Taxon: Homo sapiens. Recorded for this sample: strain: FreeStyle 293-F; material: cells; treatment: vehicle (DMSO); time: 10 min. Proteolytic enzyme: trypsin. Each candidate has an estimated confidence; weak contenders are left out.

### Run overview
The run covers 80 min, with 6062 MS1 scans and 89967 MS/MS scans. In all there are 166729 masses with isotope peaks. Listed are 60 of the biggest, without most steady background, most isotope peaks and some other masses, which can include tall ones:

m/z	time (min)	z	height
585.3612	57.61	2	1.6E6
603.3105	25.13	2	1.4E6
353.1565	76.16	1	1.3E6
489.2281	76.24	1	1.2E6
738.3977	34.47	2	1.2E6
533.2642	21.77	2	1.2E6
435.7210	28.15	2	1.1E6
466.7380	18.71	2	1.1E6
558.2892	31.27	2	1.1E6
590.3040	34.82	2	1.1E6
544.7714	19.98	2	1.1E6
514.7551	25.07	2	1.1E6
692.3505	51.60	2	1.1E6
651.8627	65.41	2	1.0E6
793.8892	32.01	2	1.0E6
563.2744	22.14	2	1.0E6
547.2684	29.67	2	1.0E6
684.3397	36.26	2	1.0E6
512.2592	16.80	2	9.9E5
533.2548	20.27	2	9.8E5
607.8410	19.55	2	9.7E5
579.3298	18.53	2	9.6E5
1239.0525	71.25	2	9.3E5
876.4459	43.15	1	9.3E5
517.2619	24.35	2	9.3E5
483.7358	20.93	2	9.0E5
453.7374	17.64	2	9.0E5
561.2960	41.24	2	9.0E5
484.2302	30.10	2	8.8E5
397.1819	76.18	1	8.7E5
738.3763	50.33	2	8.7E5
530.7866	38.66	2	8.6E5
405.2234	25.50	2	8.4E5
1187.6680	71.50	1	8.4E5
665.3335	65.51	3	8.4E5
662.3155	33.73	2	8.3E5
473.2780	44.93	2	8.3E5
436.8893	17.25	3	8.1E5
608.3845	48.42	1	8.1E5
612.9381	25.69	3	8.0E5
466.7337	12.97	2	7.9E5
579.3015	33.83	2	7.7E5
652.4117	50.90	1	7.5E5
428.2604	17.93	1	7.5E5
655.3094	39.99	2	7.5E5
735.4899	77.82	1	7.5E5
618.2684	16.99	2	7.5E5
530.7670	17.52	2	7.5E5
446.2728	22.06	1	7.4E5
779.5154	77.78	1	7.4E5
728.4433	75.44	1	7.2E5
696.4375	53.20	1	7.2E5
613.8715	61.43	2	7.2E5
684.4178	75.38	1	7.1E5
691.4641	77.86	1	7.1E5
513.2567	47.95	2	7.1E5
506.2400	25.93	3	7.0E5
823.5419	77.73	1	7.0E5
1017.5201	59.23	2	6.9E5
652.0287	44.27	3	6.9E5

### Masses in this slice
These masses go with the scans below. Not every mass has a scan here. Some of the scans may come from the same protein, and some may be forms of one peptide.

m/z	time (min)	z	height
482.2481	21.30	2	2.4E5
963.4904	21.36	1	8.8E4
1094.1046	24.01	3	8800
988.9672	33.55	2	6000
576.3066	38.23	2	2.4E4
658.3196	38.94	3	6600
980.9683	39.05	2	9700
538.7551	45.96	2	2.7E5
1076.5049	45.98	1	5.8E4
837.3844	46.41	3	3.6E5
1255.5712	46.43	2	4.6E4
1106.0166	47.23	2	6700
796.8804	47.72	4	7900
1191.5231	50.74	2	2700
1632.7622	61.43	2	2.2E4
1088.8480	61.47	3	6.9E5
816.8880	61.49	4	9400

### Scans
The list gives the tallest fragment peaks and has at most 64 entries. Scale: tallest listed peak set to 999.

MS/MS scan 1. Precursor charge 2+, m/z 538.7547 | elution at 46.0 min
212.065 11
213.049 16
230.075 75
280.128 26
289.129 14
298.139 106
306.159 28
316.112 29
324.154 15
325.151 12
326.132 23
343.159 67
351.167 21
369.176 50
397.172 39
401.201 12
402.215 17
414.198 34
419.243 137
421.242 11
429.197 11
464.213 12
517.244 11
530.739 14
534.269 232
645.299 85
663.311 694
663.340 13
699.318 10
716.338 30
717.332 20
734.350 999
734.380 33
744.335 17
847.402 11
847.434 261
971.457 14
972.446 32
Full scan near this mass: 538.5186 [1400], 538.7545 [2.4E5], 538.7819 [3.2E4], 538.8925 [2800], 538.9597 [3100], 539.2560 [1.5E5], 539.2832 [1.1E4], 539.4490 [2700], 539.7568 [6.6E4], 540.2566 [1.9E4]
Call: DNLAEDIMR (0.99)
Protein: Vimentin (VIM, P08670)
Ions assigned: 306.159 (y2), 419.243 (y3), 534.269 (y4), 663.311 (y5), 734.350 (y6), 847.434 (y7), 230.075 (b2), 343.159 (b3), 414.198 (b4), 289.129 (y2-NH3), 402.215 (y3-NH3), 517.244 (y4-NH3), 645.299 (y5-H2O), 716.338 (y6-H2O), 717.332 (y6-NH3), 212.065 (b2-H2O), 213.049 (b2-NH3), 325.151 (b3-H2O), 326.132 (b3-NH3), 397.172 (b4-NH3), 316.112 (AED internal), 429.197 (LAED internal)

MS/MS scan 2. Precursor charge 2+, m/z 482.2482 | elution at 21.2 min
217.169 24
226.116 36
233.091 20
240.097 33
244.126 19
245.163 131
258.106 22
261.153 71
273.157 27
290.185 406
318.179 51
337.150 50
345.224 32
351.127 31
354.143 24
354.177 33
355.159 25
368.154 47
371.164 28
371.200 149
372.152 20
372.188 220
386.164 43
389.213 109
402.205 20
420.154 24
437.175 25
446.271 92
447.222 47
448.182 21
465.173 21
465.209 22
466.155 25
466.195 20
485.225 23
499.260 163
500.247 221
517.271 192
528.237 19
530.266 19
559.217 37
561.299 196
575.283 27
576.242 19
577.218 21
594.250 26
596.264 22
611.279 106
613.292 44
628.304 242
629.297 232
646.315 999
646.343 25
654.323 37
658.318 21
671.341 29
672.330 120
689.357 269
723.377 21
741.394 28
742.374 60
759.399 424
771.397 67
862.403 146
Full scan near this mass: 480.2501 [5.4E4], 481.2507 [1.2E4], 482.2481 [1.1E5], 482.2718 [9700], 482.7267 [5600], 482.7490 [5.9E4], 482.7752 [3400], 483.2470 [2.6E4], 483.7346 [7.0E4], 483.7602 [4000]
Call: [Carbamidomethyl]-FLEQQNK (0.90)
Protein: Vimentin (VIM, P08670) (or a close relative)
Ions assigned: 261.153 (y2), 389.213 (y3), 517.271 (y4), 646.315 (y5), 759.399 (y6), 318.179 (b2), 447.222 (b3), 575.283 (b4), 244.126 (y2-NH3), 372.188 (y3-NH3), 499.260 (y4-H2O), 500.247 (y4-NH3), 628.304 (y5-H2O), 741.394 (y6-H2O), 742.374 (y6-NH3), 371.200 (y6-H2O(2+)), 290.185 (a2), 240.097 (EQ-H2O internal), 258.106 (EQ internal), 368.154 (EQQ-H2O internal), 371.164 (QQN internal), 386.164 (EQQ internal)

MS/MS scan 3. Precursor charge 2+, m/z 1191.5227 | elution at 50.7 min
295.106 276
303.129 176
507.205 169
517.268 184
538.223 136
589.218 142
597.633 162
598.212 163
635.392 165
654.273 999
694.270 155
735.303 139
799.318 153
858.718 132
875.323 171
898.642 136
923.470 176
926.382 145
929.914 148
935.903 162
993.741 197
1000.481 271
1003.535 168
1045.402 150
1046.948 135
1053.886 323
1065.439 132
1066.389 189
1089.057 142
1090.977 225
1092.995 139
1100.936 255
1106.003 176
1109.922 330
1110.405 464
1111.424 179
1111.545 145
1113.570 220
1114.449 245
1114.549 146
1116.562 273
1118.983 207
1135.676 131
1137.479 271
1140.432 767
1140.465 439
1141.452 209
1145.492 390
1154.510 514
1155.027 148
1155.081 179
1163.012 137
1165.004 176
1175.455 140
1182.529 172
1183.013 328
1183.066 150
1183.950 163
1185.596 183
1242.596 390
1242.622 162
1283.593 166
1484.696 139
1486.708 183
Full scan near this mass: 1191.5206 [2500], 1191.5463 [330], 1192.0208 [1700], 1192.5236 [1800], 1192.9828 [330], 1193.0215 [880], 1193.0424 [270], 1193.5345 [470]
Call: EIETYHNLLEGGQEDFESSGAG (0.65)
Protein: Keratin, type I cytoskeletal 9 (KRT9, P35527) (or a close relative), a common contaminant, if the peptide is right
Ions assigned: 507.205 (y6), 654.273 (y7), 1140.432 (y12), 1000.481 (b8), 1113.570 (b9), 1242.596 (b10), 1484.696 (b13), 1066.389 (y11-NH3), 929.914 (b16-NH3(2+)), 1145.492 (b21-NH3(2+)), 1182.529 (parent-H2O(2+)), 1183.013 (parent-NH3(2+)), 303.129 (SSGA internal)

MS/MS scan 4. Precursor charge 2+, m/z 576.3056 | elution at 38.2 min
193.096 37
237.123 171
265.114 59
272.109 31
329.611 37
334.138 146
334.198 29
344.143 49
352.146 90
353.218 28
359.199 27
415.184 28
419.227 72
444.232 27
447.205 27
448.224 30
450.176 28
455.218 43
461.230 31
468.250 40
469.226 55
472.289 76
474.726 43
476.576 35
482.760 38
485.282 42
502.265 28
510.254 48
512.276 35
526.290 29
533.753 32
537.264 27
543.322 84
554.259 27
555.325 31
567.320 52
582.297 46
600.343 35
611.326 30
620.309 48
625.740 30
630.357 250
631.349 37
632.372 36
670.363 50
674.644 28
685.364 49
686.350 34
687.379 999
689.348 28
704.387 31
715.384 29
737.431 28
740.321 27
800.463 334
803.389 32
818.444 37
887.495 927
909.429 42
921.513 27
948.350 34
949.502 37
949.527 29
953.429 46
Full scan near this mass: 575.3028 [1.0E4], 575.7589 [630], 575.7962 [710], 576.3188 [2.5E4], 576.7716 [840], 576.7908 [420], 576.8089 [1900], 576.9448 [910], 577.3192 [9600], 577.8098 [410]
Call: TYSLGSALRPS (0.99)
Protein: Vimentin (VIM, P08670)
Ions assigned: 359.199 (y3), 472.289 (y4), 543.322 (y5), 630.357 (y6), 687.379 (y7), 800.463 (y8), 887.495 (y9), 265.114 (b2), 352.146 (b3), 949.502 (b9), 526.290 (y5-NH3), 670.363 (y7-NH3), 334.138 (b3-H2O), 237.123 (a2), 921.513 (a9)

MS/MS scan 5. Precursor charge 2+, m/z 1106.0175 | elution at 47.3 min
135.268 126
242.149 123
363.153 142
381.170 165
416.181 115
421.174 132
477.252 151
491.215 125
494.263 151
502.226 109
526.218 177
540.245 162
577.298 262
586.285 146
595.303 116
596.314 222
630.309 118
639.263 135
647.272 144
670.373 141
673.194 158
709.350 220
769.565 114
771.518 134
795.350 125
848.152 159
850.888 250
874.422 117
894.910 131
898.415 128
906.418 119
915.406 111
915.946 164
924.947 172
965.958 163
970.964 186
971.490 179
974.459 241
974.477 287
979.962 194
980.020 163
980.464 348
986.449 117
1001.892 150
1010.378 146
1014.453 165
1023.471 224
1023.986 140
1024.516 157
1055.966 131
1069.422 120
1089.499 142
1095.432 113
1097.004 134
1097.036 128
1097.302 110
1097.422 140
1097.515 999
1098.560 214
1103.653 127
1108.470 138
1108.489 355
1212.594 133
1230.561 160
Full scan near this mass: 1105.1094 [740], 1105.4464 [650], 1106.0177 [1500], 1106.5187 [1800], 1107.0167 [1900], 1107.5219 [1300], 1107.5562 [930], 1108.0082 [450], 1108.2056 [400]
Call: LQEEM[Oxidation]LQREEAENTLQSF (0.60)
Protein: Vimentin (VIM, P08670), if the peptide is right
Ions assigned: 381.170 (y3), 494.263 (y4), 595.303 (y5), 709.350 (y6), 242.149 (b2), 647.272 (b5), 915.946 (b15(2+)), 979.962 (b16(2+)), 1023.471 (b17(2+)), 577.298 (y5-H2O), 850.888 (b14-NH3(2+)), 970.964 (b16-H2O(2+)), 1014.453 (b17-H2O(2+)), 1097.004 (parent-H2O(2+)), 1097.515 (parent-NH3(2+)), 980.464 (b16(2+) M+1)

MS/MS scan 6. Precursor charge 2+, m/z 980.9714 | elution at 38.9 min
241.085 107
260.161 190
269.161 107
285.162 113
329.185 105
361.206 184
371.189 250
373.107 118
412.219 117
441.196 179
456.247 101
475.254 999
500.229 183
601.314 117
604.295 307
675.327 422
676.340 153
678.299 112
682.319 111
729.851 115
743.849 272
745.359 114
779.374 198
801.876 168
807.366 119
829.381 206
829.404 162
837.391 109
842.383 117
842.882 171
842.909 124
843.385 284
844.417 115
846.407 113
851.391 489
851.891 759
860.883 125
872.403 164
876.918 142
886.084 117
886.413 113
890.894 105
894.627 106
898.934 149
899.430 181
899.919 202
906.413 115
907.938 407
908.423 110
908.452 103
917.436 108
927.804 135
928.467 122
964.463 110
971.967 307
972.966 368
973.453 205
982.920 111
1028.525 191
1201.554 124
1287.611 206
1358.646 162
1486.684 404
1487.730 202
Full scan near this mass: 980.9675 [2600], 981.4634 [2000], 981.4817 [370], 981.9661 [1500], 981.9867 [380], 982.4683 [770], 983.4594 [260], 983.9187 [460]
Call: LQEEMLQREEAENTLQ (0.99)
Protein: Vimentin (VIM, P08670)
Ions assigned: 260.161 (y2), 361.206 (y3), 475.254 (y4), 604.295 (y5), 675.327 (y6), 371.189 (b3), 500.229 (b4), 872.403 (b7), 1028.525 (b8), 1486.684 (b12), 743.849 (b12(2+)), 851.391 (b14(2+)), 907.938 (b15(2+)), 851.891 (y14-NH3(2+)), 842.383 (b14-H2O(2+)), 842.882 (b14-NH3(2+)), 898.934 (b15-H2O(2+)), 899.430 (b15-NH3(2+)), 971.967 (parent-H2O(2+)), 329.185 (NTL internal), 843.385 (b14-NH3(2+) M+1)

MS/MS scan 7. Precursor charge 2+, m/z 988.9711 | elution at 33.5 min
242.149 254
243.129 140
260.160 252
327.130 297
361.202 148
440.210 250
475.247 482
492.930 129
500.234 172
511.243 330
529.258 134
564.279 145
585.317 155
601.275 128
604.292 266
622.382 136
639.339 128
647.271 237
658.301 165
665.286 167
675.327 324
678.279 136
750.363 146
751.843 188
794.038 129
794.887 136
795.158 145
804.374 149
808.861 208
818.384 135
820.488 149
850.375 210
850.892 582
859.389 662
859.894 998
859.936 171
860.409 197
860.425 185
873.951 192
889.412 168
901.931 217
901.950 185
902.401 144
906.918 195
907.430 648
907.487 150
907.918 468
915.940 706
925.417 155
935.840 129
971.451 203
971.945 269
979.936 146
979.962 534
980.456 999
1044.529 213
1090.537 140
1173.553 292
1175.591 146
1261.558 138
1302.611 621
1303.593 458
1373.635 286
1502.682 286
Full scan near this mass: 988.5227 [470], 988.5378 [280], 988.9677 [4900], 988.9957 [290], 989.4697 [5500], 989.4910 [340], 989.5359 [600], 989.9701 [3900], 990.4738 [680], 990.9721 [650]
Relative to scan 6, this peptide measures about 16.00 Da heavier. Shared peaks include that scan's b4, y2, y3, y4, y5 and y6. Moved by the same mass, divided by the ion's charge: scan 6's b12 to 1502.682, b12(2+) to 751.843, b14(2+) to 859.389, b15(2+) to 915.940.
Call: LQEEM[Oxidation]LQREEAENTLQ (0.99)
Protein: Vimentin (VIM, P08670)
Ions assigned: 260.160 (y2), 361.202 (y3), 475.247 (y4), 604.292 (y5), 675.327 (y6), 804.374 (y7), 242.149 (b2), 500.234 (b4), 647.271 (b5), 1173.553 (b9), 1302.611 (b10), 1373.635 (b11), 1502.682 (b12), 751.843 (b12(2+)), 808.861 (b13(2+)), 859.389 (b14(2+)), 915.940 (b15(2+)), 243.129 (y2-NH3), 658.301 (y6-NH3), 850.375 (b14-H2O(2+)), 906.918 (b15-H2O(2+)), 979.962 (parent-H2O(2+)), 980.456 (parent-NH3(2+)), 859.894 (b14(2+) M+1)

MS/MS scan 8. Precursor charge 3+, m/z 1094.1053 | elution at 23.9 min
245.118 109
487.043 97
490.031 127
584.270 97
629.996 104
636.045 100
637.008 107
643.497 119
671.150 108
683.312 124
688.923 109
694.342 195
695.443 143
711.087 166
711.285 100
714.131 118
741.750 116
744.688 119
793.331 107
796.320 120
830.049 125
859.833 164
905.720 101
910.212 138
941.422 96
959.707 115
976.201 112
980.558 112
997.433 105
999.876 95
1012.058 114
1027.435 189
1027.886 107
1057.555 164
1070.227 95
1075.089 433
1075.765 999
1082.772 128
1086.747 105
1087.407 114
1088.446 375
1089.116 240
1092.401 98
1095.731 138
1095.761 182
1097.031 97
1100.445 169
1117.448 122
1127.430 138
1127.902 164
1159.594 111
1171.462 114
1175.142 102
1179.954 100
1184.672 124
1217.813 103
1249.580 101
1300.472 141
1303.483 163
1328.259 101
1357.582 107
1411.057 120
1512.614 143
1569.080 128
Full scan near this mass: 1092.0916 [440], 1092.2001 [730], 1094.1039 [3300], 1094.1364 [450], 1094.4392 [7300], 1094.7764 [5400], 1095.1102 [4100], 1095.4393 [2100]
Call: [Carbamidomethyl]-GGSGGSHGGGSGFGGESGGSYGGGEEASGSGGGYGGGSGK (0.20); alternatively GGSGGSH[Carbamidomethyl]GGGSGFGGESGGSYGGGEEASGSGGGYGGGSGK (0.05)
The peaks do not settle the modification site.
Protein: Keratin, type I cytoskeletal 9 (KRT9, P35527) (or a close relative), a common contaminant, if the peptide is right
Ions assigned under the best match: 1027.435 (y13), 1411.057 (y34(2+)), 711.285 (b9), 1127.430 (b27(2+)), 1088.446 (parent-NH3(3+))

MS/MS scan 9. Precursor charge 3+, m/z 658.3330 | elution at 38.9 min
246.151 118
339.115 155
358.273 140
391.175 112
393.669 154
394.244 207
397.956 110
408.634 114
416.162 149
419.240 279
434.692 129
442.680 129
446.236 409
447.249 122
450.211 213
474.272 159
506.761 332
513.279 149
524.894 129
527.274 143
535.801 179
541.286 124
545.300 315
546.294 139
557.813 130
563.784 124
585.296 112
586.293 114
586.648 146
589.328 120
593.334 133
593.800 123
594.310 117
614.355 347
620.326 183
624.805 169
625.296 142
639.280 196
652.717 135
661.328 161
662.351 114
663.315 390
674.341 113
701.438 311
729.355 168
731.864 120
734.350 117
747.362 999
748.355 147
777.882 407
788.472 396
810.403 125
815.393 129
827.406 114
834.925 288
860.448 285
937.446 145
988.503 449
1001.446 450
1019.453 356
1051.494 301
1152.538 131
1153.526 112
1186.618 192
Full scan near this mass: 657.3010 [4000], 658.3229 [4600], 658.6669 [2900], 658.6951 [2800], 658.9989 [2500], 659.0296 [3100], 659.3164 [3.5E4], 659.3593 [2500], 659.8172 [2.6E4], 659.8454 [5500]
Call: [Carbamidomethyl]-ARVEVERDNLAEDIMR (0.15); alternatively ARVE[Carbamidomethyl]VERDNLAEDIMR (0.10)
The peaks do not settle the modification site.
Protein: Vimentin (VIM, P08670), if the peptide is right
Ions assigned under the best match: 419.240 (y3), 663.315 (y5), 734.350 (y6), 513.279 (b4), 506.761 (b8(2+)), 563.784 (b9(2+)), 620.326 (b10(2+)), 777.882 (b13(2+))

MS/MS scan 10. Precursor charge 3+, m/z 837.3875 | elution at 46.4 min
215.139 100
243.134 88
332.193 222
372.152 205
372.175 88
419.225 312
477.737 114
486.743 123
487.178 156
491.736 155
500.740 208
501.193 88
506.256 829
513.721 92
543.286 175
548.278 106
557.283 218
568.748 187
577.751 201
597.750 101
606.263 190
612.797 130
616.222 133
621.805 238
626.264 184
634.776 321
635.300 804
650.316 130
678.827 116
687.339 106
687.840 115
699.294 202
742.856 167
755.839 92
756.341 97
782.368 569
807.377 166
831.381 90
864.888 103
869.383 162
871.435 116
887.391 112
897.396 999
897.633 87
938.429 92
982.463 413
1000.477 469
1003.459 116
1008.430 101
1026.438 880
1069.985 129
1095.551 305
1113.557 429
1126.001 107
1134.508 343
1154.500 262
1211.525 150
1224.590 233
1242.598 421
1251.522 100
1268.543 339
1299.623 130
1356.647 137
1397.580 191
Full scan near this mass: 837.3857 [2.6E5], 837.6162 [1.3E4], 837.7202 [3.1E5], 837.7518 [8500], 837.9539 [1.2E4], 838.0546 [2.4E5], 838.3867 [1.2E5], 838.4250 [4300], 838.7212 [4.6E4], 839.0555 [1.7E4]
Call: EIETYHNLLEGGQEDFESSGAGK (0.99)
Protein: Keratin, type I cytoskeletal 9 (KRT9, P35527) (or a close relative), a common contaminant
Ions assigned: 332.193 (y4), 419.225 (y5), 506.256 (y6), 635.300 (y7), 782.368 (y8), 897.396 (y9), 1026.438 (y10), 513.721 (y10(2+)), 1154.500 (y11), 577.751 (y11(2+)), 1211.525 (y12), 606.263 (y12(2+)), 1268.543 (y13), 634.776 (y13(2+)), 1397.580 (y14), 699.294 (y14(2+)), 755.839 (y15(2+)), 1069.985 (y20(2+)), 1134.508 (y21(2+)), 243.134 (b2), 372.175 (b3), 887.391 (b7), 1000.477 (b8), 500.740 (b8(2+)), 1113.557 (b9), 557.283 (b9(2+)), 1242.598 (b10), 621.805 (b10(2+)), 1299.623 (b11), 650.316 (b11(2+)), 1356.647 (b12), 678.827 (b12(2+)), 742.856 (b13(2+)), 807.377 (b14(2+)), 864.888 (b15(2+)), 938.429 (b16(2+)), 1008.430 (y10-H2O), 568.748 (y11-H2O(2+)), 597.750 (y12-NH3(2+)), 1251.522 (y13-NH3), 626.264 (y13-NH3(2+)), 1126.001 (y21-NH3(2+)), 982.463 (b8-H2O), 491.736 (b8-H2O(2+)), 1095.551 (b9-H2O), 548.278 (b9-H2O(2+)), 1224.590 (b10-H2O), 612.797 (b10-H2O(2+)), 215.139 (a2), 831.381 (parent-H2O(3+)), 372.152 (EGGQ internal), 756.341 (y15(2+) M+1)

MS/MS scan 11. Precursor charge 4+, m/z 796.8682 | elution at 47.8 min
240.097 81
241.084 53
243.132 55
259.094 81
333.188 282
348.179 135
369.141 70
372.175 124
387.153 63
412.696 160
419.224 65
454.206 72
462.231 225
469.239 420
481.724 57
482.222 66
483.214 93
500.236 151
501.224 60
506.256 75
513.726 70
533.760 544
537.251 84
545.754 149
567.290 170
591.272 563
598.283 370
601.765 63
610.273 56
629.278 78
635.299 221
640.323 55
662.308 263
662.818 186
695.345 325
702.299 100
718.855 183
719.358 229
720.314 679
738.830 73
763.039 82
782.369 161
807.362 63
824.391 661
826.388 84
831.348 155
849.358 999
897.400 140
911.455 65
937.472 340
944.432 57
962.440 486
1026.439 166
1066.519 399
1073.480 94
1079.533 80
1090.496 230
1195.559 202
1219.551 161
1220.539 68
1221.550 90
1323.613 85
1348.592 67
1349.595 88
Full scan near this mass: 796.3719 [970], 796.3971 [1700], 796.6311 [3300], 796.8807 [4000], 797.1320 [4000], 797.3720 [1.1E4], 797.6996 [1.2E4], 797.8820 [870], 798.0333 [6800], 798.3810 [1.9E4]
Call: M[Oxidation]RLEKEIETYHNLLEGGQEDFESSGAGK selected as M+1 (0.30); alternatively M[Oxidation]RLEKEIETYHN[Deamidated]LLEGGQEDFESSGAGK (0.20); alternatively M[Oxidation]RLEKEIETYHNLLEGGQ[Deamidated]EDFESSGAGK (0.05)
Protein: Keratin, type I cytoskeletal 9 (KRT9, P35527) (or a close relative), a common contaminant, if the peptide is right
Ions assigned under the best match: 419.224 (y5), 506.256 (y6), 635.299 (y7), 782.369 (y8), 897.400 (y9), 1026.439 (y10), 513.726 (y10(2+)), 1079.533 (b18(2+)), 763.039 (b19(3+))

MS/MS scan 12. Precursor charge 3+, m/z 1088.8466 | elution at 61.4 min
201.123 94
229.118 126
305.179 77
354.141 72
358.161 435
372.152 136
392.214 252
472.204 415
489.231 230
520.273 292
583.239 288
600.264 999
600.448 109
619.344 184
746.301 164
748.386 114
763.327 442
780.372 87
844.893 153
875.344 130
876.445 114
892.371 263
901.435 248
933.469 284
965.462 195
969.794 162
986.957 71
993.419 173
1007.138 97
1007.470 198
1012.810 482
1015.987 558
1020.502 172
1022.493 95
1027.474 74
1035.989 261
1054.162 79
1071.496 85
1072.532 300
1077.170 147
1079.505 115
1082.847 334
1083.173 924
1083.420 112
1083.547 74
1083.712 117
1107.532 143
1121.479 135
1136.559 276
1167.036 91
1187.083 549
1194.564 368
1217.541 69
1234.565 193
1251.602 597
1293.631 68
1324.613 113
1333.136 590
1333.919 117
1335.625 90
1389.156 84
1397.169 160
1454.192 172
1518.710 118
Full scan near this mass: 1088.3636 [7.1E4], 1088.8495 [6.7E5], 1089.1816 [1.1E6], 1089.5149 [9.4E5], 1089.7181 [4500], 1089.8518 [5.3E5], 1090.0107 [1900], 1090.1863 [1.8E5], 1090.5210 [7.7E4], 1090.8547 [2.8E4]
Call: DIENQYETQITQIEHEVSSSGQEVQSSAK (0.99)
Protein: Keratin, type I cytoskeletal 9 (KRT9, P35527) (or a close relative), a common contaminant
Ions assigned: 305.179 (y3), 392.214 (y4), 520.273 (y5), 619.344 (y6), 748.386 (y7), 876.445 (y8), 933.469 (y9), 1020.502 (y10), 1107.532 (y11), 1194.564 (y12), 1293.631 (y13), 780.372 (y15(2+)), 844.893 (y16(2+)), 901.435 (y17(2+)), 965.462 (y18(2+)), 1015.987 (y19(2+)), 1072.532 (y20(2+)), 1136.559 (y21(2+)), 1187.083 (y22(2+)), 1251.602 (y23(2+)), 1333.136 (y24(2+)), 1397.169 (y25(2+)), 1454.192 (y26(2+)), 969.794 (y26(3+)), 1518.710 (y27(2+)), 1012.810 (y27(3+)), 229.118 (b2), 358.161 (b3), 472.204 (b4), 600.264 (b5), 763.327 (b6), 892.371 (b7), 993.419 (b8), 1121.479 (b9), 1234.565 (b10), 1035.989 (b17(2+)), 1079.505 (b18(2+)), 1007.470 (y19-NH3(2+)), 1324.613 (y24-NH3(2+)), 583.239 (b5-NH3), 746.301 (b6-NH3), 875.344 (b7-NH3), 1217.541 (b10-NH3), 1027.474 (b17-NH3(2+)), 201.123 (a2), 1082.847 (parent-H2O(3+)), 1083.173 (parent-NH3(3+)), 354.141 (ENQ-H2O internal), 372.152 (ENQ internal)

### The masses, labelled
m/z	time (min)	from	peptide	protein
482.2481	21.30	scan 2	[Carbamidomethyl]-FLEQQNK	VIM (or a close relative)
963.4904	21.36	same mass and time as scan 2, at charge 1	[Carbamidomethyl]-FLEQQNK	VIM (or a close relative)
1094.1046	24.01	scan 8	[Carbamidomethyl]-GGSGGSHGGGSGFGGESGGSYGGGEEASGSGGGYGGGSGK (only a guess)	KRT9 (or a close relative), a contaminant, if the peptide is right
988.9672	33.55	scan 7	LQEEM[Oxidation]LQREEAENTLQ	VIM
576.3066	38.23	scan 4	TYSLGSALRPS	VIM
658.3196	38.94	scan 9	[Carbamidomethyl]-ARVEVERDNLAEDIMR (only a guess)	VIM, if the peptide is right
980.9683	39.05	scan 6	LQEEMLQREEAENTLQ	VIM
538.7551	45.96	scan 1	DNLAEDIMR	VIM
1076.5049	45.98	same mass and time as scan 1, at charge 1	DNLAEDIMR	VIM
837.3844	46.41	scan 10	EIETYHNLLEGGQEDFESSGAGK	KRT9 (or a close relative), a contaminant
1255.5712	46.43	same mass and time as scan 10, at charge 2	EIETYHNLLEGGQEDFESSGAGK	KRT9 (or a close relative), a contaminant
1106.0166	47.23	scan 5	LQEEM[Oxidation]LQREEAENTLQSF (uncertain)	VIM, if the peptide is right
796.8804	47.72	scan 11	M[Oxidation]RLEKEIETYHNLLEGGQEDFESSGAGK selected as M+1 (only a guess)	KRT9 (or a close relative), a contaminant, if the peptide is right
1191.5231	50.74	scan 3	EIETYHNLLEGGQEDFESSGAG (uncertain)	KRT9 (or a close relative), a contaminant, if the peptide is right
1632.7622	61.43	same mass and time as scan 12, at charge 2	DIENQYETQITQIEHEVSSSGQEVQSSAK	KRT9 (or a close relative), a contaminant
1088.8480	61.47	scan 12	DIENQYETQITQIEHEVSSSGQEVQSSAK	KRT9 (or a close relative), a contaminant
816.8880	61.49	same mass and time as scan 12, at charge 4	DIENQYETQITQIEHEVSSSGQEVQSSAK	KRT9 (or a close relative), a contaminant

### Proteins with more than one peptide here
- Scans 1, 2, 4, 6 and 7: 4 peptides of Vimentin (VIM, P08670). These scans cover residues 37-47, 123-129, 176-184 and 189-204 of its 466 residues. 1 of the peptides could also come from a close relative. Scans 5 and 9 may belong here too.
- Scans 10 and 12: 2 peptides of Keratin, type I cytoskeletal 9 (KRT9, P35527), a common contaminant. These scans cover residues 340-368 and 450-472 of its 623 residues. Scans 3, 8 and 11 may belong here too.